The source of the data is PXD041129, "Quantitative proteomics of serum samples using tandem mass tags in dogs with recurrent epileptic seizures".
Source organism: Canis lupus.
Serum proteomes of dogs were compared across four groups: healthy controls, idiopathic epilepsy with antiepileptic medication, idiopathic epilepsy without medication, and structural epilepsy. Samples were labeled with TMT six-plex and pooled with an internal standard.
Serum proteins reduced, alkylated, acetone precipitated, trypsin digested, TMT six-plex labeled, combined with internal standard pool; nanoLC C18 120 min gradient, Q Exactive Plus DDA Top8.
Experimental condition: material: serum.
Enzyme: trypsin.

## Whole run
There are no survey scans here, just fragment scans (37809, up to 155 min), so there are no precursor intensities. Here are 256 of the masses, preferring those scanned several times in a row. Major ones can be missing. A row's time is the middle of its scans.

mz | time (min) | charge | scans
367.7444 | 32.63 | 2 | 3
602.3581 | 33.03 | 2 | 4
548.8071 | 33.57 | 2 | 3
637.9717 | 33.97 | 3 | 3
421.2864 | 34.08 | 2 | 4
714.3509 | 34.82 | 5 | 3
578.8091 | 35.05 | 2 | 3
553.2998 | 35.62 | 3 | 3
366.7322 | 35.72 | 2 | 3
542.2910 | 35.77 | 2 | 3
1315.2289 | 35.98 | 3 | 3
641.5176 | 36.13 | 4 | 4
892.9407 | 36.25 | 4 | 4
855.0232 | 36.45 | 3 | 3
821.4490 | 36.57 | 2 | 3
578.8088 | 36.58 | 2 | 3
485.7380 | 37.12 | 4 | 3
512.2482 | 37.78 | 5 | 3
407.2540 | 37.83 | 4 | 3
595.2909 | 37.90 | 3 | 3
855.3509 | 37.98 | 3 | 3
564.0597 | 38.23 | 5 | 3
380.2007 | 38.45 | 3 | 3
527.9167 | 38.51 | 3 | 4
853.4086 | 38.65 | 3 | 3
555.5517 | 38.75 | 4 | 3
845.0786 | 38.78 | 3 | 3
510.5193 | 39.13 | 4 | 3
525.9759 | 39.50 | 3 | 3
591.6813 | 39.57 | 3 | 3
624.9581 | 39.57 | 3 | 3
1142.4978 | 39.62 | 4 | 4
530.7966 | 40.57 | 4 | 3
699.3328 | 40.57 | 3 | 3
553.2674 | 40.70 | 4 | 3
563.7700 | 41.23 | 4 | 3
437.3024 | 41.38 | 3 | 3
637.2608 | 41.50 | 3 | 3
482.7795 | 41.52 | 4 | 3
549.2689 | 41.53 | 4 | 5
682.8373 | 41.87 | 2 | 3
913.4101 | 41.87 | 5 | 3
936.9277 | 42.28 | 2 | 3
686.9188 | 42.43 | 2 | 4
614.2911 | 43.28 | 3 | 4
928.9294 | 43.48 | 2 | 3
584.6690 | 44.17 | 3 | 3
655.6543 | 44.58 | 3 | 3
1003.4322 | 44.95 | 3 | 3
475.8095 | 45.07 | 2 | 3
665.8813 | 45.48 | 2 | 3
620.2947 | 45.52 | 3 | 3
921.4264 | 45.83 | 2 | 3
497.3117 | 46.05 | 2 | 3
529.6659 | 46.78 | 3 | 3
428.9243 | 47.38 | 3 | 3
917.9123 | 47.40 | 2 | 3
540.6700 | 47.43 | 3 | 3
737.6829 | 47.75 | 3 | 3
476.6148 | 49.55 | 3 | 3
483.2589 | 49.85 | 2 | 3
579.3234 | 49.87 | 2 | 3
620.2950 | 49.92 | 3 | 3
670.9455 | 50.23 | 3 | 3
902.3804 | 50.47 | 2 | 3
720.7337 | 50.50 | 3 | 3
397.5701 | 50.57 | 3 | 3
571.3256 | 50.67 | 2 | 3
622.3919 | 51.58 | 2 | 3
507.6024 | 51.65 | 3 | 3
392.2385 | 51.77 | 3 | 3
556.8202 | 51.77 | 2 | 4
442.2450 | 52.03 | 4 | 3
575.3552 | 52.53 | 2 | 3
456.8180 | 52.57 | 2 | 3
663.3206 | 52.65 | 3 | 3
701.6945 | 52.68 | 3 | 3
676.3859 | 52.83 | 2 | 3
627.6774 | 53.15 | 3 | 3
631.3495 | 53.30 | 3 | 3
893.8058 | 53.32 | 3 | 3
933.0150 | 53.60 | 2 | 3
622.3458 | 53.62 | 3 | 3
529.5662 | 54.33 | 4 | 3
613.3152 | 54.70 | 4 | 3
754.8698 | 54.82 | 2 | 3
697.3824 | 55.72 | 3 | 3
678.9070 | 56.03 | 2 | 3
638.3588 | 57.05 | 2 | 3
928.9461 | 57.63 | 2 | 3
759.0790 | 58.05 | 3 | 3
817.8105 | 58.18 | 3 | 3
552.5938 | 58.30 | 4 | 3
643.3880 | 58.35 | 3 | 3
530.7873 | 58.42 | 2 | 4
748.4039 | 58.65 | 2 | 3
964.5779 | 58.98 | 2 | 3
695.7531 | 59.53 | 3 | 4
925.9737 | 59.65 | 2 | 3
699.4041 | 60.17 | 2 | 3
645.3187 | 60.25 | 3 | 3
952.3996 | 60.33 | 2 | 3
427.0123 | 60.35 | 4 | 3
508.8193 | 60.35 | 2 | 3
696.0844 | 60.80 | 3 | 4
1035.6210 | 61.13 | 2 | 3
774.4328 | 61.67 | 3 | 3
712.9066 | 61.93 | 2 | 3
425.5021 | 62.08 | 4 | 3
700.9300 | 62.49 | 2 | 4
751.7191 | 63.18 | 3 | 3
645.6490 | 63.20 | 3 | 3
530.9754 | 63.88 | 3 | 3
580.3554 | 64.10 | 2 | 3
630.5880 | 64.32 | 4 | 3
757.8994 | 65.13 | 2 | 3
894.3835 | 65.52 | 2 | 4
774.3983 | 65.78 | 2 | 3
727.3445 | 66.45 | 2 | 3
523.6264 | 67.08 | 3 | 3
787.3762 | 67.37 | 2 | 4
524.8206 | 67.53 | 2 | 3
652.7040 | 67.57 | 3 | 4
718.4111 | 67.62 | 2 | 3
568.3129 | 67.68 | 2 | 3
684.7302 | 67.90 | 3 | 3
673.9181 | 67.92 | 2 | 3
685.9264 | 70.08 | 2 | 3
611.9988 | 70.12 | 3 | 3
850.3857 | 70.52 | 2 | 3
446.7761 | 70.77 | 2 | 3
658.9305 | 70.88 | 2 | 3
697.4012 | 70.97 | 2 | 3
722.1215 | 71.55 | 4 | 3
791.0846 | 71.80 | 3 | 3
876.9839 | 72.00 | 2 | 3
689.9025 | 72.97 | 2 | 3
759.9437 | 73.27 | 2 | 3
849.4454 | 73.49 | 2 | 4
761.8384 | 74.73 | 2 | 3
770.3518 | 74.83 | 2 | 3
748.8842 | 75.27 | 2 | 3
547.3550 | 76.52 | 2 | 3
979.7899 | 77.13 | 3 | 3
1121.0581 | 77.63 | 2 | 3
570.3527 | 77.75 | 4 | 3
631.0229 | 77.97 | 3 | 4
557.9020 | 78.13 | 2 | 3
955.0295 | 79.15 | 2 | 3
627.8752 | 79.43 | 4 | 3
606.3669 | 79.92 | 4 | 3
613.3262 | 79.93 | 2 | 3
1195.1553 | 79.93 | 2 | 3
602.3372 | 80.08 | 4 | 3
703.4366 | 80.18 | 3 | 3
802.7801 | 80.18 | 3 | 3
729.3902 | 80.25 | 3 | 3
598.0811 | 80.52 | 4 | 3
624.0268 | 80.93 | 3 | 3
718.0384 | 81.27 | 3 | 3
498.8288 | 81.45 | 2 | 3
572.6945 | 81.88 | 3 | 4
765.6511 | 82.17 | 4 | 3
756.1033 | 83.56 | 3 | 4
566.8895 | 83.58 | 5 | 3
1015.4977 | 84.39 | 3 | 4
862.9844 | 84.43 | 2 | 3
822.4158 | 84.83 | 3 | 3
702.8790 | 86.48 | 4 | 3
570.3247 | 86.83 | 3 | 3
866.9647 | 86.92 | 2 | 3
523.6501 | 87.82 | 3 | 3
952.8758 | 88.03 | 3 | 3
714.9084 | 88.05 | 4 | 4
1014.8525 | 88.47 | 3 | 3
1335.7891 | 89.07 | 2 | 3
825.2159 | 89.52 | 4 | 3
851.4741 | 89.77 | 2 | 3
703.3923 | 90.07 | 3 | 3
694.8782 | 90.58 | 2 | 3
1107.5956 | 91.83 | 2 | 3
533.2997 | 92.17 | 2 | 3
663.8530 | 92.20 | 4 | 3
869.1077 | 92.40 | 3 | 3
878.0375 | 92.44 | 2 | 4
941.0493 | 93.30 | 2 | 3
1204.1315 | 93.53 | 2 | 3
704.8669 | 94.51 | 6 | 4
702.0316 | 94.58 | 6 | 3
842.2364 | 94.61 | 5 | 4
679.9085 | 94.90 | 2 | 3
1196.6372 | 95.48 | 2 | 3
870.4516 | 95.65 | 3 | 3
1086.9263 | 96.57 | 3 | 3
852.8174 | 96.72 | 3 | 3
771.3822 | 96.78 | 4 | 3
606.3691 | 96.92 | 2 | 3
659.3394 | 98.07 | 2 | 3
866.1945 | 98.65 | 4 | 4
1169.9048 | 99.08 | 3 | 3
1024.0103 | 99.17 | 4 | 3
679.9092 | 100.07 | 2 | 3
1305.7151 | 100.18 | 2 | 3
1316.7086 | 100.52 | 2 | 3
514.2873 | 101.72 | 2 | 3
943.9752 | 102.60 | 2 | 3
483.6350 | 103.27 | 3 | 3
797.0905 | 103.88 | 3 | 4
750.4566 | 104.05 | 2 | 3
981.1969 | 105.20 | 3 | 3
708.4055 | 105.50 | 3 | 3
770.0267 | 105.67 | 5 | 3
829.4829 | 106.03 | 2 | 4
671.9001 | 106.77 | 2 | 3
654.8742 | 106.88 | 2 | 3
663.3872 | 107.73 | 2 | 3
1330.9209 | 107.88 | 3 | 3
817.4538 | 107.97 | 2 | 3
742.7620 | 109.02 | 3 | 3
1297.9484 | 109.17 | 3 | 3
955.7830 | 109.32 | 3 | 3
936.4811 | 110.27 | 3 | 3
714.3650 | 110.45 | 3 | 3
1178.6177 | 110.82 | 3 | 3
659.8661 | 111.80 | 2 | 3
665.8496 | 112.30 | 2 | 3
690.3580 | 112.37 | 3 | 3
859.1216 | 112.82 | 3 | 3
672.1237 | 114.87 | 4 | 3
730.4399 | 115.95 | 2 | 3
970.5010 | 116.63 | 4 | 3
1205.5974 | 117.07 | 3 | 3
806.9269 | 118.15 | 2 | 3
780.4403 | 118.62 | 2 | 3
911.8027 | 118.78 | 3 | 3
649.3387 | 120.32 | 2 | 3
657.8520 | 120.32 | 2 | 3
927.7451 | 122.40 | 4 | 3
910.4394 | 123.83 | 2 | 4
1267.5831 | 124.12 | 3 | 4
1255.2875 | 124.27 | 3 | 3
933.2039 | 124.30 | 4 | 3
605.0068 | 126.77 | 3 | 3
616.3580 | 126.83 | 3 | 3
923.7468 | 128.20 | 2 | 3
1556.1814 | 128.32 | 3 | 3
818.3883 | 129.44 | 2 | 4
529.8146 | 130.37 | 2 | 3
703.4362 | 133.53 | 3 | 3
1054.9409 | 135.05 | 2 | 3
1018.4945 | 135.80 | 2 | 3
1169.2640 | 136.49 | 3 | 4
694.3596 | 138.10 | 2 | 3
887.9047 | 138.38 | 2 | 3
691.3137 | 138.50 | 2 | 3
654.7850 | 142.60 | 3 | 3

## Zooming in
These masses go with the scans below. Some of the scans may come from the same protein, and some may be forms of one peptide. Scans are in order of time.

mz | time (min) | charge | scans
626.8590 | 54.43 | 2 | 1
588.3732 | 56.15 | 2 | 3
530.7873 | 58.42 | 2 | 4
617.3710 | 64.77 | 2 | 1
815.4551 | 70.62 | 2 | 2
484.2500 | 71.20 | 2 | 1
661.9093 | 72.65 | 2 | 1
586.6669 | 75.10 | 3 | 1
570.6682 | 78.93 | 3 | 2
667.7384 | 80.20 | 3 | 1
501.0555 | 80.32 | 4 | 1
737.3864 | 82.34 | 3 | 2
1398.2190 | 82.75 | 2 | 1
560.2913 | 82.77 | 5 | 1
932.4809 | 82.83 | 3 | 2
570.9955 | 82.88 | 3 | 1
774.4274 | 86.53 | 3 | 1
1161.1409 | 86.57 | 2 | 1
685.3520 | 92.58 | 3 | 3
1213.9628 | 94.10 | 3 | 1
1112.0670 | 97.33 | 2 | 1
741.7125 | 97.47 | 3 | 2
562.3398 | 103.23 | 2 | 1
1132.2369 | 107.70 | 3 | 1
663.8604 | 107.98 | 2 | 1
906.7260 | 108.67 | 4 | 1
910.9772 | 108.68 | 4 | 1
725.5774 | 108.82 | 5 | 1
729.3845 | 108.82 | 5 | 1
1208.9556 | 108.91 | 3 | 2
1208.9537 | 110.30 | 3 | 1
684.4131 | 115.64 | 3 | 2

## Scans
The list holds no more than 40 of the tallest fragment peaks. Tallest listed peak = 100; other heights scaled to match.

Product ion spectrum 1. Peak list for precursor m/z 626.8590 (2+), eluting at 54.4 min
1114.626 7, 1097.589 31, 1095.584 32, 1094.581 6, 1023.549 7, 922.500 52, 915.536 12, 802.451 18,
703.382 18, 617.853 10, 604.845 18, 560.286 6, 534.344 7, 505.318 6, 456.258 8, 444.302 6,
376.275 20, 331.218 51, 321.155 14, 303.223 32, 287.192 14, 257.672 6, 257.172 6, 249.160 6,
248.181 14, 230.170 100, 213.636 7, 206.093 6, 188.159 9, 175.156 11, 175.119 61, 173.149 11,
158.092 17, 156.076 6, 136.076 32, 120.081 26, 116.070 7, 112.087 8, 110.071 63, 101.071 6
Ranked matches: {"(tmt)-TPSSTVLYR": 0.99}
From: Complement C3 (C3, A0A8C0NYP3)
Ions assigned: 112.09 (imm R-NH3) | 136.08 (imm Y) | 158.09 (y1-NH3) | 175.12 (y1) | 230.17 (whole tag) | 303.22 (a1) | 321.16 (y2-NH3) | 331.22 (b1) | 617.85 (precursor-H2O++) | 703.38 (b5) | 802.45 (b6) | 915.54 (b7) | 922.50 (y8)

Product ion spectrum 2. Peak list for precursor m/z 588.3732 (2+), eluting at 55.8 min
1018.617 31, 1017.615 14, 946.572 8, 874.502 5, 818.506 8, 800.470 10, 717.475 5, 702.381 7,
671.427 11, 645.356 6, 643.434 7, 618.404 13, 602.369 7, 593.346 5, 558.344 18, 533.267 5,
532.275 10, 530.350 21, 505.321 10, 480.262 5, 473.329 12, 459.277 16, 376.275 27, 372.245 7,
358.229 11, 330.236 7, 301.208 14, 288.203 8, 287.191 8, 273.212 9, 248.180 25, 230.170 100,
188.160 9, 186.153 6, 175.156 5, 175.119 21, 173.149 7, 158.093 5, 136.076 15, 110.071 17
Ranked matches: {"(tmt)-GATVLEK(tmt)": 0.99}
From: Complement C3 (C3, A0A8C0NYP3)
Ions assigned: 230.17 (whole tag) | 287.19 (b1) | 330.24 (a2) | 358.23 (b2) | 376.28 (y1) | 459.28 (b3) | 505.32 (y2) | 530.35 (a4) | 558.34 (b4) | 618.40 (y3) | 643.43 (a5) | 671.43 (b5) | 717.48 (y4) | 800.47 (b6)

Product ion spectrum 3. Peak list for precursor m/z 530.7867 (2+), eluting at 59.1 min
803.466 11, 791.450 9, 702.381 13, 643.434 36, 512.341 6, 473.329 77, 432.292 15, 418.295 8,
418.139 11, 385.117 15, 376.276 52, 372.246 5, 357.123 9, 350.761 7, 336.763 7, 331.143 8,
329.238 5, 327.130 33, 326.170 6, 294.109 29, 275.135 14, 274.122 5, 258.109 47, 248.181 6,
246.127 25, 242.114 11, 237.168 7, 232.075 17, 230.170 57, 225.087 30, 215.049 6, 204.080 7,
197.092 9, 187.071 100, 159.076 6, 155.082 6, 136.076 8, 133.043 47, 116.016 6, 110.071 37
Ranked matches: none found

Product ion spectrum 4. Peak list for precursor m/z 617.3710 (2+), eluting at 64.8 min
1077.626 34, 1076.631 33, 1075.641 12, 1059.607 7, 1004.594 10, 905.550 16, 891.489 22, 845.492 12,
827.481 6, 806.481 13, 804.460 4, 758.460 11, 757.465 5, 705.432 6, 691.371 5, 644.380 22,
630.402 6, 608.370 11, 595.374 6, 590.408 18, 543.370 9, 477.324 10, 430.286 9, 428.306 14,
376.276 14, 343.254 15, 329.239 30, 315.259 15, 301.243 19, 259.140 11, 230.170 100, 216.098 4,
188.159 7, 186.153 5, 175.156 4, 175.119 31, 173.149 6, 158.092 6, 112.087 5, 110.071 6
Ranked matches: {"(tmt)-ISLSQSLTR": 0.99}
From: Complement C3 (C3, A0A8C0NYP3)
Ions assigned: 112.09 (imm R-NH3) | 158.09 (y1-NH3) | 175.12 (y1) | 230.17 (whole tag) | 259.14 (y2-NH3) | 315.26 (a1) | 343.25 (b1) | 430.29 (b2) | 543.37 (b3) | 608.37 (precursor-H2O++) | 630.40 (b4) | 691.37 (y6) | 758.46 (b5) | 804.46 (y7) | 827.48 (b6-H2O) | 845.49 (b6) | 891.49 (y8)
Probable second peptide in the scan: (tmt)-VVTDLTK(tmt)/2 at m/z 617.39, with 376.28 (y1) | 428.31 (b2) | 477.32 (y2) | 590.41 (y3) | 644.38 (b4) | 705.43 (y4) | 757.47 (b5) | 806.48 (y5) | 905.55 (y6)

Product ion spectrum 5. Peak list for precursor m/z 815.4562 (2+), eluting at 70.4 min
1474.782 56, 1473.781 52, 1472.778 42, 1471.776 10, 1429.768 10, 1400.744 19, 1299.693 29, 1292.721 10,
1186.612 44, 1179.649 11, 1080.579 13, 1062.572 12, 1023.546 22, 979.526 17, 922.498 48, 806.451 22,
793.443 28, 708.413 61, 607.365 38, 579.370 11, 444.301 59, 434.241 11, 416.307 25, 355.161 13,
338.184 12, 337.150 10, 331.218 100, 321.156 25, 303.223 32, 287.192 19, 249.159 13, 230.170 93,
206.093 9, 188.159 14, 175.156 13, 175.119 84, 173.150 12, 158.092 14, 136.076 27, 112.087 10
Compared with scan 1, this peptide measures about 377.19 Da heavier. The peaks in common include scan 1's b1, y1 and y8. Moved by the same mass: that scan's b5 to 1080.58 (b8 here), b6 to 1179.65 (b9 here), b7 to 1292.72 (b10 here).
Ranked matches: {"(tmt)-TIYTPSSTVLYR": 0.99}
From: Complement C3 (C3, A0A8C0NYP3)
Ions assigned: 112.09 (imm R-NH3) | 136.08 (imm Y) | 158.09 (y1-NH3) | 175.12 (y1) | 230.17 (whole tag) | 303.22 (a1) | 321.16 (y2-NH3) | 331.22 (b1) | 338.18 (y2) | 416.31 (a2) | 434.24 (y3-NH3) | 444.30 (b2) | 579.37 (a3) | 607.37 (b3) | 708.41 (b4) | 806.45 (precursor-H2O++) | 922.50 (y8) | 979.53 (b7) | 1023.55 (y9) | 1062.57 (b8-H2O) | 1080.58 (b8) | 1179.65 (b9) | 1186.61 (y10) | 1292.72 (b10) | 1299.69 (y11)

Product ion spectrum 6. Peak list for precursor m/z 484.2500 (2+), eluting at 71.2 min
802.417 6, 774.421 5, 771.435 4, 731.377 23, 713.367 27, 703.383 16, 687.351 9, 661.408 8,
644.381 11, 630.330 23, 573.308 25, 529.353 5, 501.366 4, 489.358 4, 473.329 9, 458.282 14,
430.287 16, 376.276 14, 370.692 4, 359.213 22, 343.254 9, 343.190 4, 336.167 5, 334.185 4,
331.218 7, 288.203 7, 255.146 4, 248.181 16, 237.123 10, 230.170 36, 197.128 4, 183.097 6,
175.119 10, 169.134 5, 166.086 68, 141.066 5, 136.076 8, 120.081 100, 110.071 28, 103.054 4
Ranked matches: {"(tmt)-EVDGTAF": 0.99}
From: Complement C3 (C3, A0A8C0NYP3)
Ions assigned: 120.08 (imm F) | 166.09 (y1) | 230.17 (whole tag) | 237.12 (y2) | 331.22 (a1) | 359.21 (b1) | 430.29 (a2) | 458.28 (b2) | 573.31 (b3) | 630.33 (b4) | 703.38 (a5) | 713.37 (b5-H2O) | 731.38 (b5) | 774.42 (a6) | 802.42 (b6)

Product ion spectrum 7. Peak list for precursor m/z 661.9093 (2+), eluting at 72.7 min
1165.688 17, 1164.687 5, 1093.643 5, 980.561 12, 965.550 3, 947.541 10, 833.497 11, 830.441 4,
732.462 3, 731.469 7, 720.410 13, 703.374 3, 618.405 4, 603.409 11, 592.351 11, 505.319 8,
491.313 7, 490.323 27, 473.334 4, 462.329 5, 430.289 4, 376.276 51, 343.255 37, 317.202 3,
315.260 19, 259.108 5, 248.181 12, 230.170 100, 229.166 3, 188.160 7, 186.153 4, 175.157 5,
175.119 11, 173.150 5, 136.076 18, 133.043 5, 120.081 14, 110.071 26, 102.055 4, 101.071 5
Ranked matches: {"(tmt)-LFIQTDK(tmt)": 0.75, "(tmt)-IFIQTDK(tmt)": 0.25}
I/L variants: identical fragment masses.
From: Complement C3 (C3, A0A8C0NYP3)
Ions assigned, assuming the first: 101.07 (imm Q) | 120.08 (imm F) | 230.17 (whole tag) | 315.26 (a1) | 343.26 (b1) | 376.28 (y1) | 462.33 (a2) | 490.32 (b2) | 592.35 (y3) | 603.41 (b3) | 720.41 (y4) | 731.47 (b4) | 833.50 (y5) | 947.54 (b6) | 980.56 (y6)

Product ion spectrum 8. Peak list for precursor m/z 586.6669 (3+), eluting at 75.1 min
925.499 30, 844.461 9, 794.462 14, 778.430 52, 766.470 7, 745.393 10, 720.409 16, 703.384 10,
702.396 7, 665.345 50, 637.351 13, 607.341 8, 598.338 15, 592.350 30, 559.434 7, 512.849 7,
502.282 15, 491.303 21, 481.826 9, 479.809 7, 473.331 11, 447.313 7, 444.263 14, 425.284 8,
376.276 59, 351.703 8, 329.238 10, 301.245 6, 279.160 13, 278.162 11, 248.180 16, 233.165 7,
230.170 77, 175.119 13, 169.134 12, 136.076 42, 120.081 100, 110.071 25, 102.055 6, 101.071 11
Ranked matches: {"(tmt)-QSGYLFIQTDK(tmt)": 0.99}
From: Complement C3 (C3, A0A8C0NYP3)
Ions assigned: 101.07 (imm Q) | 120.08 (imm F) | 136.08 (imm Y) | 230.17 (whole tag) | 351.70 (y4-H2O++) | 376.28 (y1) | 491.30 (y2) | 502.28 (b3) | 592.35 (y3) | 637.35 (a4) | 665.35 (b4) | 702.40 (y4-H2O) | 703.38 (y4-NH3) | 720.41 (y4) | 778.43 (b5) | 925.50 (b6)

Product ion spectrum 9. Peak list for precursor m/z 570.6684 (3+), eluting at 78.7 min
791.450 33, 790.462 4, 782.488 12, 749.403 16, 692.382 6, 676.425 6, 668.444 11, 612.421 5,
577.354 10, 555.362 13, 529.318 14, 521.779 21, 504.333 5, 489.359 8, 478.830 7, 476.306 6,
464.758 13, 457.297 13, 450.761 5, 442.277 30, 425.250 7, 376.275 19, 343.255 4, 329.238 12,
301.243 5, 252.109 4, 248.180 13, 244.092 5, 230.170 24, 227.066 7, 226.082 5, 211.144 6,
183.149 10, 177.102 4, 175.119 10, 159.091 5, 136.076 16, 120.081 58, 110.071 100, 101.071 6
Ranked matches: {"(tmt)-VFTVDHNLLPIGR": 0.99}
From: Complement C3 (C3, A0A8C0NYP3)
Ions assigned: 110.07 (imm H) | 120.08 (imm F) | 175.12 (y1) | 183.15 (internal LP-CO) | 211.14 (internal LP) | 230.17 (whole tag) | 252.11 (internal HN) | 301.24 (a1) | 329.24 (b1) | 425.25 (y4-NH3) | 442.28 (y4) | 464.76 (b6++) | 476.31 (b2) | 521.78 (b7++) | 555.36 (y5) | 577.35 (b3) | 668.44 (y6) | 676.43 (b4) | 782.49 (y7) | 791.45 (b5)

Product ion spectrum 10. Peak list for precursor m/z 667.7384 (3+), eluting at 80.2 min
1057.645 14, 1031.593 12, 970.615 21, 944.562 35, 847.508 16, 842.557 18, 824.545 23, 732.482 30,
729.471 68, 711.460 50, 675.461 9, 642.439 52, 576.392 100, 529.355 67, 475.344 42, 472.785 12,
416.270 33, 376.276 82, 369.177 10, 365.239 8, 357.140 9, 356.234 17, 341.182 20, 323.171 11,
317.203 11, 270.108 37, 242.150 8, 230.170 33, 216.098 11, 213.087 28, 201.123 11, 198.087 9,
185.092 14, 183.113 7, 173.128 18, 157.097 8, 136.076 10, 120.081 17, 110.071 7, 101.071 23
Ranked matches: {"(tmt)-SVIISIQSPDGVTVK(tmt)": 0.99}
From: Complement C3 (C3, A0A8C0NYP3)
Ions assigned: 101.07 (imm Q) | 157.10 (internal GV) | 173.13 (internal IS-CO) | 183.11 (internal IS-H2O) | 185.09 (internal SP) | 198.09 (internal QS-H2O) | 201.12 (internal IS) | 213.09 (internal PD) | 216.10 (internal QS) | 230.17 (whole tag) | 242.15 (internal IQ) | 270.11 (internal PDG) | 317.20 (b1) | 357.14 (internal SPDG) | 369.18 (internal PDGV) | 376.28 (y1) | 416.27 (b2) | 472.79 (y7++) | 475.34 (y2) | 529.36 (b3) | 576.39 (y3) | 642.44 (b4) | 675.46 (y4) | 711.46 (b5-H2O) | 729.47 (b5) | 732.48 (y5) | 824.55 (b6-H2O) | 842.56 (b6) | 847.51 (y6) | 944.56 (y7) | 970.62 (b7) | 1031.59 (y8) | 1057.65 (b8)

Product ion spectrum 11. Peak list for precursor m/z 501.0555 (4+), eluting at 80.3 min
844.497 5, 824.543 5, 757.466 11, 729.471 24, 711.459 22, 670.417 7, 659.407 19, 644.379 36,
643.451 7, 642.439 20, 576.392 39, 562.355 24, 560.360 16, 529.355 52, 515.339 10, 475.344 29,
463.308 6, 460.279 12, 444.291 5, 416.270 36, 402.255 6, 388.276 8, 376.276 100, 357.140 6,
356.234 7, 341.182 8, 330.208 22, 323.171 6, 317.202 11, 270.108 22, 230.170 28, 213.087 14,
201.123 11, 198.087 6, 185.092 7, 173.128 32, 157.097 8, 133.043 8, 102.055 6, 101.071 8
Same neutral mass as scan 10, at another charge and at about the same time. The peaks in common include that scan's b1, b2, b3, b4, b5, y1, y2 and y3.
Ranked matches: {"(tmt)-SVIISIQSPDGVTVK(tmt)": 0.99}
From: Complement C3 (C3, A0A8C0NYP3)
Ions assigned: 101.07 (imm Q) | 157.10 (internal GV) | 173.13 (internal IS-CO) | 185.09 (internal SP) | 201.12 (internal IS) | 213.09 (internal PD) | 230.17 (whole tag) | 270.11 (internal PDG) | 317.20 (b1) | 357.14 (internal SPDG) | 376.28 (y1) | 388.28 (a2) | 416.27 (b2) | 475.34 (y2) | 529.36 (b3) | 576.39 (y3) | 642.44 (b4) | 711.46 (b5-H2O) | 729.47 (b5) | 824.54 (b6-H2O)

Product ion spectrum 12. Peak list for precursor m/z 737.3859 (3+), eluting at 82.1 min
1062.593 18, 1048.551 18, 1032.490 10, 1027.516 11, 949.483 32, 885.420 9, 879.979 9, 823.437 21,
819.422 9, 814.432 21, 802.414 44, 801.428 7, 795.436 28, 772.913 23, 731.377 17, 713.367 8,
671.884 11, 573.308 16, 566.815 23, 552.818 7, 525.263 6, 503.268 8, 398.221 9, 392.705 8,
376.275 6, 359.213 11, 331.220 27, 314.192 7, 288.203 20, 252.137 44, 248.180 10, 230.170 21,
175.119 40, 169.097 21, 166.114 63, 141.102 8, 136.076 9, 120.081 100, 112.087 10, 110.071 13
Compared with scan 6, this peptide measures about 1242.65 Da heavier. The peaks in common include scan 6's b1, b3, b5 and b6.
Ranked matches: {"(tmt)-EVDGTAFVIFGVQDGDRR": 0.99}
From: Complement C3 (C3, A0A8C0NYP3)
Ions assigned: 112.09 (imm R-NH3) | 120.08 (imm F) | 166.11 (y2++) | 175.12 (y1) | 230.17 (whole tag) | 252.14 (y4++) | 314.19 (y2-NH3) | 331.22 (y2) | 359.21 (b1) | 503.27 (y4) | 525.26 (y9++) | 573.31 (b3) | 713.37 (b5-H2O) | 731.38 (b5) | 802.41 (b6) | 819.42 (y15++) | 885.42 (y8-NH3) | 949.48 (b7) | 1032.49 (y9-NH3) | 1048.55 (b8)

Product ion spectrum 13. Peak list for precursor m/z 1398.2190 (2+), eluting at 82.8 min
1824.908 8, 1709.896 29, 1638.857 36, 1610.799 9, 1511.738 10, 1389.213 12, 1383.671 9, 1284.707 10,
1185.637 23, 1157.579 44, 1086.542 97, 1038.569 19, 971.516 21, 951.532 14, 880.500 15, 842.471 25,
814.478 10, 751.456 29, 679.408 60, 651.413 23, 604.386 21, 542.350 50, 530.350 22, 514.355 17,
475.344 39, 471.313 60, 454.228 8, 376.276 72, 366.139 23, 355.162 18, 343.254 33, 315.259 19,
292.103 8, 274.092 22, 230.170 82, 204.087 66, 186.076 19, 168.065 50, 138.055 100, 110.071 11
Ranked matches: {"(tmt)-IQAHYEDAPEQVFSAEFEVK(tmt)": 0.99}
From: Complement C3 (C3, A0A8C0NYP3)
Ions assigned: 110.07 (imm H) | 230.17 (whole tag) | 315.26 (a1) | 343.25 (b1) | 355.16 (internal PEQ) | 376.28 (y1) | 454.23 (internal PEQV) | 471.31 (b2) | 475.34 (y2) | 514.36 (a3) | 542.35 (b3) | 604.39 (y3) | 651.41 (a4) | 679.41 (b4) | 751.46 (y4) | 814.48 (a5) | 842.47 (b5) | 880.50 (y5) | 951.53 (y6) | 971.52 (b6) | 1038.57 (y7) | 1086.54 (b7) | 1157.58 (b8) | 1185.64 (y8) | 1284.71 (y9) | 1383.67 (b10) | 1389.21 (precursor-H2O++) | 1511.74 (b11) | 1610.80 (b12) | 1638.86 (y12) | 1709.90 (y13) | 1824.91 (y14)

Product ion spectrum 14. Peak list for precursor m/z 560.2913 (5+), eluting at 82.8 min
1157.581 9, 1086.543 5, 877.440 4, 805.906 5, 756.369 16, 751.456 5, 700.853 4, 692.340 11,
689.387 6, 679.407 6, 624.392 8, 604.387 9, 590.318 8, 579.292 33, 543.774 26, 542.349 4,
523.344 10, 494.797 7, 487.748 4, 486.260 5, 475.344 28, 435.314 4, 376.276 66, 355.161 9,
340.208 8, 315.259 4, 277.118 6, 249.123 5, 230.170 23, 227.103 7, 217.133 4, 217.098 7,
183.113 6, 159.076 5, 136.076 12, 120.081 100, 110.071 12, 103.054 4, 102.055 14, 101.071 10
Ranked matches: {"(tmt)-IQAHYEDAPEQVFSAEFEVK(tmt) at M+2": 0.99}
From: Complement C3 (C3, A0A8C0NYP3)
Ions assigned: 101.07 (imm Q) | 102.06 (imm E) | 110.07 (imm H) | 120.08 (imm F) | 136.08 (imm Y) | 159.08 (internal SA) | 227.10 (internal PE) | 230.17 (whole tag) | 249.12 (internal EF-CO) | 277.12 (internal EF) | 315.26 (a1) | 340.21 (b4++) | 355.16 (internal PEQ) | 376.28 (y1) | 475.34 (y2) | 486.26 (b6++) | 542.35 (b3) | 543.77 (b7++) | 579.29 (b8++) | 604.39 (y3) | 679.41 (b4) | 692.34 (b10++) | 751.46 (y4) | 756.37 (b11++) | 805.91 (b12++) | 1086.54 (b7) | 1157.58 (b8)

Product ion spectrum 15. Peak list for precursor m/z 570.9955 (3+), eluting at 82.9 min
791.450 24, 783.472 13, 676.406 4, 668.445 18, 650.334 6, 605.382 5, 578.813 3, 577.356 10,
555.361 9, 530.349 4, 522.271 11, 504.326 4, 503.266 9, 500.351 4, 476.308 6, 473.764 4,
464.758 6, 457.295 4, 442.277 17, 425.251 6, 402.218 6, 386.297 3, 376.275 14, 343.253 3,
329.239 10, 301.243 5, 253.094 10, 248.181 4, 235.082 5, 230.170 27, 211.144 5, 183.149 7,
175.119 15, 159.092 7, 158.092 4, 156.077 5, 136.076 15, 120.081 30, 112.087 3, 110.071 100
Compared with scan 9, this peptide measures about 0.98 Da heavier. Shared peaks include that scan's b2, b3, b5, b6++, y1, y4, y5 and y6. Moved by the same mass, divided by the ion's charge: that scan's b7++ to 522.27, y7 to 783.47.
Ranked matches: {"(tmt)-VFTVDHN(deam)LLPIGR": 0.99}
From: Complement C3 (C3, A0A8C0NYP3)
Ions assigned: 110.07 (imm H) | 112.09 (imm R-NH3) | 120.08 (imm F) | 158.09 (y1-NH3) | 175.12 (y1) | 183.15 (internal LP-CO) | 211.14 (internal LP) | 230.17 (whole tag) | 253.09 (internal DH) | 301.24 (a1) | 329.24 (b1) | 425.25 (y4-NH3) | 442.28 (y4) | 464.76 (b6++) | 476.31 (b2) | 522.27 (b7++) | 555.36 (y5) | 577.36 (b3) | 578.81 (b8++) | 668.45 (y6) | 783.47 (y7) | 791.45 (b5)

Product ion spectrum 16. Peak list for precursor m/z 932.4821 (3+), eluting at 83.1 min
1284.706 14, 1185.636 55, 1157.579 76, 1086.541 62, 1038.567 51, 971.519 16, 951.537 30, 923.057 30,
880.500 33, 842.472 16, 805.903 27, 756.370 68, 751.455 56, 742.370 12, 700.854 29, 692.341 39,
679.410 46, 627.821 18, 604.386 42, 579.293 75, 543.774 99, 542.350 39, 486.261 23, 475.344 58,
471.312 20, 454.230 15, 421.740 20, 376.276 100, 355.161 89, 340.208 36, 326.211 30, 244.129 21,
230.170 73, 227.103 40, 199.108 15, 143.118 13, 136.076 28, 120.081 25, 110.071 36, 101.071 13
Same neutral mass as scan 13, in a different charge state and at about the same time. The peaks in common include scan 13's y2, y3, y4, y5, y6, y7, y8 and y9.
Ranked matches: {"(tmt)-IQAHYEDAPEQVFSAEFEVK(tmt)": 0.99}
From: Complement C3 (C3, A0A8C0NYP3)
Ions assigned: 101.07 (imm Q) | 110.07 (imm H) | 120.08 (imm F) | 136.08 (imm Y) | 199.11 (internal PE-CO) | 227.10 (internal PE) | 230.17 (whole tag) | 340.21 (b4++) | 355.16 (internal PEQ) | 376.28 (y1) | 421.74 (b5++) | 454.23 (internal PEQV) | 471.31 (b2) | 475.34 (y2) | 486.26 (b6++) | 542.35 (b3) | 543.77 (b7++) | 579.29 (b8++) | 604.39 (y3) | 627.82 (b9++) | 679.41 (b4) | 692.34 (b10++) | 751.46 (y4) | 756.37 (b11++) | 805.90 (b12++) | 842.47 (b5) | 880.50 (y5) | 951.54 (y6) | 971.52 (b6) | 1038.57 (y7) | 1086.54 (b7) | 1157.58 (b8) | 1185.64 (y8) | 1284.71 (y9)

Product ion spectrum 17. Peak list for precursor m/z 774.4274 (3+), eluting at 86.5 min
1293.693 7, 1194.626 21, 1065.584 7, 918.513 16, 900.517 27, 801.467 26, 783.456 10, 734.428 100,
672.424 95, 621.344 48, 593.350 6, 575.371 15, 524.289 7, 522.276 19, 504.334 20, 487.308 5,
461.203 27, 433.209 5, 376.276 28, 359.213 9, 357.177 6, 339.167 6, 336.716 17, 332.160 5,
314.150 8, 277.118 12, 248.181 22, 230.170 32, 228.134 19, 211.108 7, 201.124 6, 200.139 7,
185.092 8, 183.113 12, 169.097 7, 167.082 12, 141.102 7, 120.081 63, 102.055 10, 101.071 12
Ranked matches: {"(tmt)-EYVLPSFEVQVEPAQK(tmt)": 0.90}
From: Complement C3 (C3, A0A8C0NYP3)
Ions assigned: 101.07 (imm Q) | 102.06 (imm E) | 120.08 (imm F) | 141.10 (internal PA-CO) | 167.08 (internal PS-H2O) | 169.10 (internal PA) | 185.09 (internal PS) | 200.14 (internal VQ-CO) | 228.13 (internal VQ) | 230.17 (whole tag) | 277.12 (internal FE) | 314.15 (internal PSF-H2O) | 332.16 (internal PSF) | 336.72 (y4++) | 339.17 (internal EVQ-H2O) | 357.18 (internal EVQ) | 359.21 (b1) | 376.28 (y1) | 461.20 (internal PSFE) | 487.31 (y2-NH3) | 504.33 (y2) | 522.28 (b2) | 575.37 (y3) | 593.35 (a3) | 621.34 (b3) | 672.42 (y4) | 734.43 (b4) | 783.46 (y5-H2O) | 801.47 (y5) | 918.51 (b6) | 1065.58 (b7) | 1194.63 (b8) | 1293.69 (b9)

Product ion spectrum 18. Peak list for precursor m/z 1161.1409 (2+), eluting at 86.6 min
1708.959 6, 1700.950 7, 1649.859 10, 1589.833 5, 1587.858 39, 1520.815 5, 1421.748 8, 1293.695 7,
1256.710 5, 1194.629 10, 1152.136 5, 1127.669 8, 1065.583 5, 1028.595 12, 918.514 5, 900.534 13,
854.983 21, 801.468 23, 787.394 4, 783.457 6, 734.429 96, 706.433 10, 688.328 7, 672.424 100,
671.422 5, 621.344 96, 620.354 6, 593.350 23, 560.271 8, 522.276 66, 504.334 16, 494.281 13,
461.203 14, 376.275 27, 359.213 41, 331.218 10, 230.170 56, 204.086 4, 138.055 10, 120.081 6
The same neutral mass as scan 17, at another charge and at about the same time. Shared peaks include scan 17's b6, b7, b8, b9, y1, y2, y4 and y5.
Ranked matches: {"(tmt)-EYVLPSFEVQVEPAQK(tmt)": 0.99}
From: Complement C3 (C3, A0A8C0NYP3)
Ions assigned: 120.08 (imm F) | 230.17 (whole tag) | 331.22 (a1) | 359.21 (b1) | 376.28 (y1) | 461.20 (internal PSFE) | 494.28 (a2) | 504.33 (y2) | 522.28 (b2) | 560.27 (internal PSFEV) | 593.35 (a3) | 621.34 (b3) | 672.42 (y4) | 688.33 (internal PSFEVQ) | 706.43 (a4) | 734.43 (b4) | 783.46 (y5-H2O) | 801.47 (y5) | 900.53 (y6) | 918.51 (b6) | 1028.60 (y7) | 1065.58 (b7) | 1127.67 (y8) | 1152.14 (precursor-H2O++) | 1194.63 (b8) | 1256.71 (y9) | 1293.70 (b9) | 1421.75 (b10) | 1520.82 (b11) | 1587.86 (y12) | 1649.86 (b12) | 1700.95 (y13)

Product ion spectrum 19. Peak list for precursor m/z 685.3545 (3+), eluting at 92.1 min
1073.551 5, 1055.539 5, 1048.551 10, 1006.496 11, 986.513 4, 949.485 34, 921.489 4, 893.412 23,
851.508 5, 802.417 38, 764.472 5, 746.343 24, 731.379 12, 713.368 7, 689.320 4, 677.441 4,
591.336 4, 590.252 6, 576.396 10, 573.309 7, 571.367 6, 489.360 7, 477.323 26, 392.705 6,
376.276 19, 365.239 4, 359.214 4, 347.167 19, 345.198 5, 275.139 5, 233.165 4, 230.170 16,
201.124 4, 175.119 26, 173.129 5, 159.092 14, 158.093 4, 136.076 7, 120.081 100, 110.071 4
Relative to scan 12, the neutral mass is about 156.09 Da lighter. The peaks in common include that scan's b1, b3, b5, b6, b7, b8 and y1. Moved by the same mass: scan 12's y4 to 347.17 (y3 here).
Ranked matches: {"(tmt)-EVDGTAFVIFGVQDGDR": 0.99}
From: Complement C3 (C3, A0A8C0NYP3)
Ions assigned: 120.08 (imm F) | 158.09 (y1-NH3) | 175.12 (y1) | 230.17 (whole tag) | 347.17 (y3) | 359.21 (b1) | 573.31 (b3) | 590.25 (y5) | 689.32 (y6) | 713.37 (b5-H2O) | 731.38 (b5) | 746.34 (y7) | 802.42 (b6) | 893.41 (y8) | 921.49 (a7) | 949.49 (b7) | 1006.50 (y9) | 1048.55 (b8)

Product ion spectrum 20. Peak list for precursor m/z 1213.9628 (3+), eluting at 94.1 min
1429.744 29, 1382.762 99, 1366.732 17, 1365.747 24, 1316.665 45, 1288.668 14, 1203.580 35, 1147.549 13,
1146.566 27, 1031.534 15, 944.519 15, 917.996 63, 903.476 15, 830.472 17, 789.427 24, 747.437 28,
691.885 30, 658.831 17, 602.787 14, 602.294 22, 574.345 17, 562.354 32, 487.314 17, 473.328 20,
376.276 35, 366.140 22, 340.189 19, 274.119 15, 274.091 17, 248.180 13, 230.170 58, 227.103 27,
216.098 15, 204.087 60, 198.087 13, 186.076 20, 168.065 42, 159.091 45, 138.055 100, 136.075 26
Ranked matches: {"(tmt)-GSLSSQNQDGILSQSWYIPELVNM(ox)GQWK(tmt)": 0.90}
From: Complement C3 (C3, A0A8C0NYP3)
Ions assigned: 136.08 (imm Y) | 159.09 (imm W) | 230.17 (whole tag) | 340.19 (internal IPE) | 376.28 (y1) | 487.31 (b3) | 562.35 (y2) | 574.35 (b4) | 747.44 (y4) | 789.43 (b6) | 830.47 (y5-CH4SO) | 903.48 (b7) | 944.52 (y6-CH4SO) | 1031.53 (b8) | 1146.57 (b9) | 1203.58 (b10) | 1288.67 (a11) | 1316.67 (b11) | 1382.76 (y10-CH4SO) | 1429.74 (b12)

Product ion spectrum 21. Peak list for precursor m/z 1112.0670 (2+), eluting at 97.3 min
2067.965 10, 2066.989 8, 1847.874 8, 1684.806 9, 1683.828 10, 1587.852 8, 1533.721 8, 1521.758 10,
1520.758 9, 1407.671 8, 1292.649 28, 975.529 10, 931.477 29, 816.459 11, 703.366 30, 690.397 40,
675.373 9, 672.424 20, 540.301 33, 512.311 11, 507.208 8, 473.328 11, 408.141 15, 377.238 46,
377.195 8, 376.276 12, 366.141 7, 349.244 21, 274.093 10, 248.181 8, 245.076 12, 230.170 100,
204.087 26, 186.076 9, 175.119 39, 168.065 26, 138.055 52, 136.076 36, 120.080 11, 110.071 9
Ranked matches: {"(tmt)-FYYIDSTEGLDVTIMAR": 0.99}
From: Complement C3 (C3, A0A8C0NYP3)
Ions assigned: 120.08 (imm F) | 136.08 (imm Y) | 175.12 (y1) | 230.17 (whole tag) | 349.24 (a1) | 377.20 (y3) | 377.24 (b1) | 512.31 (a2) | 540.30 (b2) | 675.37 (a3) | 690.40 (y6) | 703.37 (b3) | 931.48 (b5) | 975.53 (y9) | 1292.65 (y12) | 1407.67 (y13) | 1520.76 (y14) | 1521.76 (y14 isotope) | 1533.72 (b11) | 1683.83 (y15)

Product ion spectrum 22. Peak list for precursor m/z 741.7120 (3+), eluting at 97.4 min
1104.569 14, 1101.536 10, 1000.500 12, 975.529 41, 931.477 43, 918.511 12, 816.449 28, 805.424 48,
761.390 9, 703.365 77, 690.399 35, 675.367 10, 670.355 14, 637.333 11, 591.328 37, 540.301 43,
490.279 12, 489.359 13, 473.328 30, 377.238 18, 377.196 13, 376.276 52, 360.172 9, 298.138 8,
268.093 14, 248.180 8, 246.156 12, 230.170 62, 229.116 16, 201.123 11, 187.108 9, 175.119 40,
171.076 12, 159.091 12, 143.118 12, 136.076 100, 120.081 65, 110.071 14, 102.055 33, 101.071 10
The same neutral mass as scan 21, at another charge and at about the same time. Shared peaks include that scan's b1, b2, b3, b5, y1, y3, y6 and y9.
Ranked matches: {"(tmt)-FYYIDSTEGLDVTIMAR": 0.99}
From: Complement C3 (C3, A0A8C0NYP3)
Ions assigned: 102.06 (imm E) | 120.08 (imm F) | 136.08 (imm Y) | 175.12 (y1) | 201.12 (internal VT) | 230.17 (whole tag) | 246.16 (y2) | 360.17 (y3-NH3) | 377.20 (y3) | 377.24 (b1) | 490.28 (y4) | 540.30 (b2) | 591.33 (y5) | 675.37 (a3) | 690.40 (y6) | 703.37 (b3) | 805.42 (y7) | 816.45 (b4) | 918.51 (y8) | 931.48 (b5) | 975.53 (y9) | 1000.50 (b6-H2O) | 1101.54 (b7-H2O) | 1104.57 (y10)

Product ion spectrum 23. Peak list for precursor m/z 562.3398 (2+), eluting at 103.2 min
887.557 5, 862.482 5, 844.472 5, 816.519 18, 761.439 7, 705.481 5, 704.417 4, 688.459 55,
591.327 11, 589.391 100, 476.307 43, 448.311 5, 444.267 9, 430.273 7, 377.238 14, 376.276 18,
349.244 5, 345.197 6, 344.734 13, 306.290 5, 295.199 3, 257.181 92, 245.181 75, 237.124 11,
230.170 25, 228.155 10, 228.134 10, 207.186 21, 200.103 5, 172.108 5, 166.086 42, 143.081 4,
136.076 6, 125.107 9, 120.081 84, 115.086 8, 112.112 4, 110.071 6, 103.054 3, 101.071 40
Ranked matches: {"(tmt)-FVIVQAAF": 0.99}
From: Complement C3 (C3, A0A8C0NYP3)
Ions assigned: 101.07 (imm Q) | 115.09 (internal AA-CO) | 120.08 (imm F) | 143.08 (internal AA) | 166.09 (y1) | 172.11 (internal QA-CO) | 200.10 (internal QA) | 228.13 (internal VQ) | 230.17 (whole tag) | 237.12 (y2) | 349.24 (a1) | 377.24 (b1) | 448.31 (a2) | 476.31 (b2) | 589.39 (b3) | 688.46 (b4) | 816.52 (b5) | 887.56 (b6)

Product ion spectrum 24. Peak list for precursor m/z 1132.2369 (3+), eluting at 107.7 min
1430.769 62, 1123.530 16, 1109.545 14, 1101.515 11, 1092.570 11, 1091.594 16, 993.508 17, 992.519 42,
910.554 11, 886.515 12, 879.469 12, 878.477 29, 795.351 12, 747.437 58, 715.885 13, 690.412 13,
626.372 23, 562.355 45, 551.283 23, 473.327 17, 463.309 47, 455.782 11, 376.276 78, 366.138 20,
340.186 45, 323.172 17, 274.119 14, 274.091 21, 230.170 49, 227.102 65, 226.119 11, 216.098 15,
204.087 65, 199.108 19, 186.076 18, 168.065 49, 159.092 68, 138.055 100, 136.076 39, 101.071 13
Compared with scan 20, this peptide measures about 245.18 Da lighter. Recurring here: that scan's y1, y2 and y4.
Ranked matches: {"GSLSSQNQDGILSQSWYIPELVNMGQWK(tmt)": 0.90}
From: Complement C3 (C3, A0A8C0NYP3)
Ions assigned: 101.07 (imm Q) | 136.08 (imm Y) | 159.09 (imm W) | 230.17 (whole tag) | 340.19 (internal IPE) | 376.28 (y1) | 562.36 (y2) | 690.41 (y3) | 715.89 (y10++) | 747.44 (y4) | 878.48 (y5) | 992.52 (y6) | 1091.59 (y7) | 1430.77 (y10)

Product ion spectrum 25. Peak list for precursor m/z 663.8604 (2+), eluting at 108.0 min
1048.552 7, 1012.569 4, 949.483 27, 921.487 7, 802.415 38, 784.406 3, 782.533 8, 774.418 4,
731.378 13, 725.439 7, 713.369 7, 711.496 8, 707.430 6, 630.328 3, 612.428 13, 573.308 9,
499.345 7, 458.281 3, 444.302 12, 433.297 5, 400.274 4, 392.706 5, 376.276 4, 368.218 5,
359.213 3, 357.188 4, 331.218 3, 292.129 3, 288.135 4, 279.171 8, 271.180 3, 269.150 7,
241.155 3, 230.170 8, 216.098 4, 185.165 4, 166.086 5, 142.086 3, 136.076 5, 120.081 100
Compared with scan 6, this peptide measures about 359.22 Da heavier. Recurring here: scan 6's b1, b2, b3, b4, b5, b6 and y1.
Ranked matches: {"(tmt)-EVDGTAFVIF": 0.99}
From: Complement C3 (C3, A0A8C0NYP3)
Ions assigned: 120.08 (imm F) | 166.09 (y1) | 230.17 (whole tag) | 279.17 (y2) | 331.22 (a1) | 359.21 (b1) | 458.28 (b2) | 573.31 (b3) | 630.33 (b4) | 713.37 (b5-H2O) | 731.38 (b5) | 774.42 (a6) | 784.41 (b6-H2O) | 802.42 (b6) | 921.49 (a7) | 949.48 (b7) | 1048.55 (b8)

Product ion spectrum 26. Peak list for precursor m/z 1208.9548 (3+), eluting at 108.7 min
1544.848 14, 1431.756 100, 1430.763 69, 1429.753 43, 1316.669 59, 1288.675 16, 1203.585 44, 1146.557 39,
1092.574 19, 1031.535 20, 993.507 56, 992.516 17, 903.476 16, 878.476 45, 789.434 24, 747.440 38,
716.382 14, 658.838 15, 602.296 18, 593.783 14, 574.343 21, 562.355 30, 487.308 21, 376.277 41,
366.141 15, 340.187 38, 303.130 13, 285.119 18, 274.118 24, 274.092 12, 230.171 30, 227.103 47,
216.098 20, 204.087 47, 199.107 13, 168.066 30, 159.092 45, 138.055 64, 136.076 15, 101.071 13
Relative to scan 24, this peptide measures about 230.15 Da heavier. Shared peaks include scan 24's y1, y2, y4 and y5.
Ranked matches: {"(tmt)-GSLSSQNQDGILSQSWYIPELVN(deam)MGQWK(tmt)": 0.98}
From: Complement C3 (C3, A0A8C0NYP3)
Ions assigned: 101.07 (imm Q) | 136.08 (imm Y) | 159.09 (imm W) | 199.11 (internal PE-CO) | 216.10 (internal SQ) | 227.10 (internal PE) | 230.17 (whole tag) | 274.12 (internal SW) | 285.12 (internal SSQ-H2O) | 303.13 (internal SSQ) | 340.19 (internal IPE) | 376.28 (y1) | 487.31 (b3) | 562.36 (y2) | 574.34 (b4) | 716.38 (y10++) | 747.44 (y4) | 789.43 (b6) | 878.48 (y5) | 903.48 (b7) | 993.51 (y6) | 1031.54 (b8) | 1092.57 (y7) | 1146.56 (b9) | 1203.59 (b10) | 1288.68 (a11) | 1316.67 (b11) | 1429.75 (b12) | 1430.76 (b12 isotope) | 1431.76 (y10) | 1544.85 (y11)

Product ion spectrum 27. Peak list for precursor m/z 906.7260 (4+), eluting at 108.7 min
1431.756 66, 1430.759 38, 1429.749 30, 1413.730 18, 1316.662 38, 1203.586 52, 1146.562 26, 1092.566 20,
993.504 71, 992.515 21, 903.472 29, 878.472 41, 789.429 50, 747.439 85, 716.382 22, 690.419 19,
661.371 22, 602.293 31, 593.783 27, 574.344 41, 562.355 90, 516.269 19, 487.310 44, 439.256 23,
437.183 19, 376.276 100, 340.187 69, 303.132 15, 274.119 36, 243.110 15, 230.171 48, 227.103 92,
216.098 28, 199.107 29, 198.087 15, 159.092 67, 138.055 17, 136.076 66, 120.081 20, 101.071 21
Compared with scan 24, the neutral mass is about 229.19 Da heavier. Recurring here: that scan's y1, y2, y3, y4, y5, y6 and y10.
Ranked matches: {"(tmt)-GSLSSQNQDGILSQSWYIPELVNMGQWK(tmt)": 0.90}
From: Complement C3 (C3, A0A8C0NYP3)
Ions assigned: 101.07 (imm Q) | 136.08 (imm Y) | 159.09 (imm W) | 198.09 (internal SQ-H2O) | 199.11 (internal PE-CO) | 216.10 (internal SQ) | 227.10 (internal PE) | 230.17 (whole tag) | 243.11 (internal QN) | 274.12 (internal SW) | 303.13 (internal SSQ) | 340.19 (internal IPE) | 376.28 (y1) | 437.18 (internal SWY) | 439.26 (internal PELV) | 487.31 (b3) | 562.36 (y2) | 574.34 (b4) | 661.37 (b5) | 690.42 (y3) | 747.44 (y4) | 789.43 (b6) | 878.47 (y5) | 903.47 (b7) | 992.52 (y6) | 1146.56 (b9) | 1203.59 (b10) | 1316.66 (b11) | 1413.73 (y10-NH3) | 1429.75 (b12) | 1430.76 (y10)

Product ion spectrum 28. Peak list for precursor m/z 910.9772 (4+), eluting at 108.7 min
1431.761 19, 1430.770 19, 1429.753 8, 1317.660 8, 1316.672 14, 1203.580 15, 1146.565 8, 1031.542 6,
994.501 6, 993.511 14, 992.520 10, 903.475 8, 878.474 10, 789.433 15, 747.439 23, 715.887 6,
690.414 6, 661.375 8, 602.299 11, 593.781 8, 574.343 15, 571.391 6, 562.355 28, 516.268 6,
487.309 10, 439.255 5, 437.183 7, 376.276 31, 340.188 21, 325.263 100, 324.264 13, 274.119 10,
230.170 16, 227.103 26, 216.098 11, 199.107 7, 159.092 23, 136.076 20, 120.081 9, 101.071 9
Ranked matches: {"(tmt)-GSLSSQNQDGILSQSW(ox)YIPELVNMGQWK(tmt) at M+1": 0.90}
From: Complement C3 (C3, A0A8C0NYP3)
Ions assigned: 101.07 (imm Q) | 136.08 (imm Y) | 159.09 (imm W) | 199.11 (internal PE-CO) | 216.10 (internal SQ) | 227.10 (internal PE) | 230.17 (whole tag) | 340.19 (internal IPE) | 376.28 (y1) | 439.26 (internal PELV) | 487.31 (b3) | 562.36 (y2) | 574.34 (b4) | 661.38 (b5) | 690.41 (y3) | 715.89 (y10++) | 747.44 (y4) | 789.43 (b6) | 878.47 (y5) | 903.48 (b7) | 992.52 (y6) | 1031.54 (b8) | 1146.57 (b9) | 1203.58 (b10) | 1316.67 (b11) | 1429.75 (b12) | 1430.77 (y10)

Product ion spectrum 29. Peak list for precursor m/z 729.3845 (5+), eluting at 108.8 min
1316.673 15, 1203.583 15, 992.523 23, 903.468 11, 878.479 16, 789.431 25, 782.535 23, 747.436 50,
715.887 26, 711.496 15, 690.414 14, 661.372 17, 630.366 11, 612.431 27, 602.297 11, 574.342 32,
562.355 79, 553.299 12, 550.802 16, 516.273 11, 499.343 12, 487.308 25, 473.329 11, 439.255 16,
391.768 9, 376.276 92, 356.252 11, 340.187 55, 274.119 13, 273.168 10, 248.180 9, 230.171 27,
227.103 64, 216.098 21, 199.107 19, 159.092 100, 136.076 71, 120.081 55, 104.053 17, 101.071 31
Ranked matches: {"(tmt)-GSLSSQNQDGILSQSW(ox)YIPELVNMGQWK(tmt) at M+3": 0.85}
From: Complement C3 (C3, A0A8C0NYP3)
Ions assigned: 101.07 (imm Q) | 104.05 (imm M) | 136.08 (imm Y) | 159.09 (imm W) | 199.11 (internal PE-CO) | 216.10 (internal SQ) | 227.10 (internal PE) | 230.17 (whole tag) | 273.17 (y2-NH3++) | 340.19 (internal IPE) | 376.28 (y1) | 439.26 (internal PELV) | 487.31 (b3) | 553.30 (internal PELVN) | 562.36 (y2) | 574.34 (b4) | 661.37 (b5) | 690.41 (y3) | 715.89 (y10++) | 747.44 (y4) | 789.43 (b6) | 878.48 (y5) | 903.47 (b7) | 992.52 (y6) | 1203.58 (b10) | 1316.67 (b11)

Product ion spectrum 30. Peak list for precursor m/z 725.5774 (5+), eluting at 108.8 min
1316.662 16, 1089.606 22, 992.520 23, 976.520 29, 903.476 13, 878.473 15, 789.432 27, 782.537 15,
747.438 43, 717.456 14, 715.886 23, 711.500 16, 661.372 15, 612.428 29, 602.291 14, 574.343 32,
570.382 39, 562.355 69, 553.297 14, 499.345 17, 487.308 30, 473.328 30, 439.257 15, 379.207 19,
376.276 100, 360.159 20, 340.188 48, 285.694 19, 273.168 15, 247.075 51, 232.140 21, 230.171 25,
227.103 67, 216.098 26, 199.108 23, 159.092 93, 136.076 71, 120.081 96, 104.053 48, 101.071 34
Same neutral mass as scan 27, in a different charge state and at about the same time. Shared peaks include scan 27's b6, b7, b11, y1, y2, y4, y5 and y6.
Ranked matches: {"(tmt)-GSLSSQNQDGILSQSWYIPELVNMGQWK(tmt)": 0.90}
From: Complement C3 (C3, A0A8C0NYP3)
Ions assigned: 101.07 (imm Q) | 104.05 (imm M) | 136.08 (imm Y) | 159.09 (imm W) | 199.11 (internal PE-CO) | 216.10 (internal SQ) | 227.10 (internal PE) | 230.17 (whole tag) | 273.17 (y2-NH3++) | 340.19 (internal IPE) | 376.28 (y1) | 439.26 (internal PELV) | 487.31 (b3) | 553.30 (internal PELVN) | 562.36 (y2) | 574.34 (b4) | 661.37 (b5) | 715.89 (y10++) | 747.44 (y4) | 789.43 (b6) | 878.47 (y5) | 903.48 (b7) | 992.52 (y6) | 1316.66 (b11)

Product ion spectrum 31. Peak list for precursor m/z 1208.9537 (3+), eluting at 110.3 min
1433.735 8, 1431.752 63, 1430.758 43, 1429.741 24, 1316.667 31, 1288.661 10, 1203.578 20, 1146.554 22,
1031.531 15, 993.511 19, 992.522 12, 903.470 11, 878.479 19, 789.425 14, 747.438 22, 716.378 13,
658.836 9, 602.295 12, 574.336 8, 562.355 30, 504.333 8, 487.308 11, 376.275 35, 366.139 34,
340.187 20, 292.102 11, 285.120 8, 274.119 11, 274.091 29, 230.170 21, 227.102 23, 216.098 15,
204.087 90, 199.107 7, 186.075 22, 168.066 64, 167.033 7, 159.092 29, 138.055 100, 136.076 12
The same precursor as scan 26, but 2 min later. Recurring here: scan 26's b12, y1, y2, y4, y5, y6, y10 and y10++.
Ranked matches: {"(tmt)-GSLSSQNQDGILSQSWYIPELVN(deam)MGQWK(tmt)": 0.90}
From: Complement C3 (C3, A0A8C0NYP3)
Ions assigned: 136.08 (imm Y) | 159.09 (imm W) | 199.11 (internal PE-CO) | 216.10 (internal SQ) | 227.10 (internal PE) | 230.17 (whole tag) | 274.12 (internal SW) | 340.19 (internal IPE) | 376.28 (y1) | 487.31 (b3) | 562.36 (y2) | 574.34 (b4) | 658.84 (y9-H2O++) | 716.38 (y10++) | 747.44 (y4) | 789.43 (b6) | 878.48 (y5) | 903.47 (b7) | 993.51 (y6) | 1031.53 (b8) | 1146.55 (b9) | 1203.58 (b10) | 1288.66 (y20-H2O++) | 1316.67 (b11) | 1429.74 (b12) | 1431.75 (y10)

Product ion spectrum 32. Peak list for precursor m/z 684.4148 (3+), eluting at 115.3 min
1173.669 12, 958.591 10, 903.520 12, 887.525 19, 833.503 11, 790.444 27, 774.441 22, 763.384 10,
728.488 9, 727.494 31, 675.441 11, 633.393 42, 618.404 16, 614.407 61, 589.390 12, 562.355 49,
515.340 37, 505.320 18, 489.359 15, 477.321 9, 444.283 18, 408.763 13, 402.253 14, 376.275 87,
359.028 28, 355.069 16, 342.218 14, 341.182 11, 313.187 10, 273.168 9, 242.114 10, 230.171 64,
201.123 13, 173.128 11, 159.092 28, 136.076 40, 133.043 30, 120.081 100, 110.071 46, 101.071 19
Against scan 2, the neutral mass is about 875.49 Da heavier. Recurring here: scan 2's y1, y2 and y3.
Ranked matches: {"(tmt)-FVIVQAAFGATVLEK(tmt)": 0.90}
From: Complement C3 (C3, A0A8C0NYP3)
Ions assigned: 101.07 (imm Q) | 120.08 (imm F) | 230.17 (whole tag) | 376.28 (y1) | 505.32 (y2) | 589.39 (b3) | 618.40 (y3) | 958.59 (b7)

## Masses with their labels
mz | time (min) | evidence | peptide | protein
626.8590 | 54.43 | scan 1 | (tmt)-TPSSTVLYR | Complement C3 (A0A8C0NYP3)
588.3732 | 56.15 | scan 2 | (tmt)-GATVLEK(tmt) | Complement C3 (A0A8C0NYP3)
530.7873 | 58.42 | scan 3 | unassigned | -
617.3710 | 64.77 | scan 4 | (tmt)-ISLSQSLTR | Complement C3 (A0A8C0NYP3)
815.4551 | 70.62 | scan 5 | (tmt)-TIYTPSSTVLYR | Complement C3 (A0A8C0NYP3)
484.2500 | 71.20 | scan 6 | (tmt)-EVDGTAF | Complement C3 (A0A8C0NYP3)
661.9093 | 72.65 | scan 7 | (tmt)-LFIQTDK(tmt) (I or L uncertain) | Complement C3 (A0A8C0NYP3)
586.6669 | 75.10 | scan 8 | (tmt)-QSGYLFIQTDK(tmt) | Complement C3 (A0A8C0NYP3)
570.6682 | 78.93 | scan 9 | (tmt)-VFTVDHNLLPIGR | Complement C3 (A0A8C0NYP3)
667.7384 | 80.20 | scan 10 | (tmt)-SVIISIQSPDGVTVK(tmt) | Complement C3 (A0A8C0NYP3)
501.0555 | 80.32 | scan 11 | (tmt)-SVIISIQSPDGVTVK(tmt) | Complement C3 (A0A8C0NYP3)
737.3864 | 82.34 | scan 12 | (tmt)-EVDGTAFVIFGVQDGDRR | Complement C3 (A0A8C0NYP3)
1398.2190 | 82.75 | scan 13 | (tmt)-IQAHYEDAPEQVFSAEFEVK(tmt) | Complement C3 (A0A8C0NYP3)
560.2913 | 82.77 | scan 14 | (tmt)-IQAHYEDAPEQVFSAEFEVK(tmt) at M+2 | Complement C3 (A0A8C0NYP3)
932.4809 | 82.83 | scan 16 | (tmt)-IQAHYEDAPEQVFSAEFEVK(tmt) | Complement C3 (A0A8C0NYP3)
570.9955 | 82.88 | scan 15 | (tmt)-VFTVDHN(deam)LLPIGR | Complement C3 (A0A8C0NYP3)
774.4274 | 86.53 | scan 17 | (tmt)-EYVLPSFEVQVEPAQK(tmt) | Complement C3 (A0A8C0NYP3)
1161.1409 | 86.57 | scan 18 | (tmt)-EYVLPSFEVQVEPAQK(tmt) | Complement C3 (A0A8C0NYP3)
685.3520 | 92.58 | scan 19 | (tmt)-EVDGTAFVIFGVQDGDR | Complement C3 (A0A8C0NYP3)
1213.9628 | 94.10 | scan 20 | (tmt)-GSLSSQNQDGILSQSWYIPELVNM(ox)GQWK(tmt) | Complement C3 (A0A8C0NYP3)
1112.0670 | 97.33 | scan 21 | (tmt)-FYYIDSTEGLDVTIMAR | Complement C3 (A0A8C0NYP3)
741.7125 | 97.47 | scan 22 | (tmt)-FYYIDSTEGLDVTIMAR | Complement C3 (A0A8C0NYP3)
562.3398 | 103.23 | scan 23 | (tmt)-FVIVQAAF | Complement C3 (A0A8C0NYP3)
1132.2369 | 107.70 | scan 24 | GSLSSQNQDGILSQSWYIPELVNMGQWK(tmt) | Complement C3 (A0A8C0NYP3)
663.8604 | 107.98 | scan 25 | (tmt)-EVDGTAFVIF | Complement C3 (A0A8C0NYP3)
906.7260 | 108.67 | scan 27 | (tmt)-GSLSSQNQDGILSQSWYIPELVNMGQWK(tmt) | Complement C3 (A0A8C0NYP3)
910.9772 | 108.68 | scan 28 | (tmt)-GSLSSQNQDGILSQSW(ox)YIPELVNMGQWK(tmt) at M+1 | Complement C3 (A0A8C0NYP3)
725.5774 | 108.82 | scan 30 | (tmt)-GSLSSQNQDGILSQSWYIPELVNMGQWK(tmt) | Complement C3 (A0A8C0NYP3)
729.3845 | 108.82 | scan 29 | (tmt)-GSLSSQNQDGILSQSW(ox)YIPELVNMGQWK(tmt) at M+3 | Complement C3 (A0A8C0NYP3)
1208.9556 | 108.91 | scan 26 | (tmt)-GSLSSQNQDGILSQSWYIPELVN(deam)MGQWK(tmt) | Complement C3 (A0A8C0NYP3)
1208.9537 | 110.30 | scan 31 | (tmt)-GSLSSQNQDGILSQSWYIPELVN(deam)MGQWK(tmt) | Complement C3 (A0A8C0NYP3)
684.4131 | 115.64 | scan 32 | (tmt)-FVIVQAAFGATVLEK(tmt) | Complement C3 (A0A8C0NYP3)

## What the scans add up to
- Scans 1, 2, 4, 5, 6, 7, 8, 9, 10, 11, 12, 13, 14, 15, 16, 17, 18, 19, 20, 21, 22, 23, 24, 25, 26, 27, 28, 29, 30, 31 and 32: 18 peptides of Complement C3 (C3, A0A8C0NYP3). These scans cover residues 154-168, 175-225, 227-307 and 313-339 of its 1713 residues.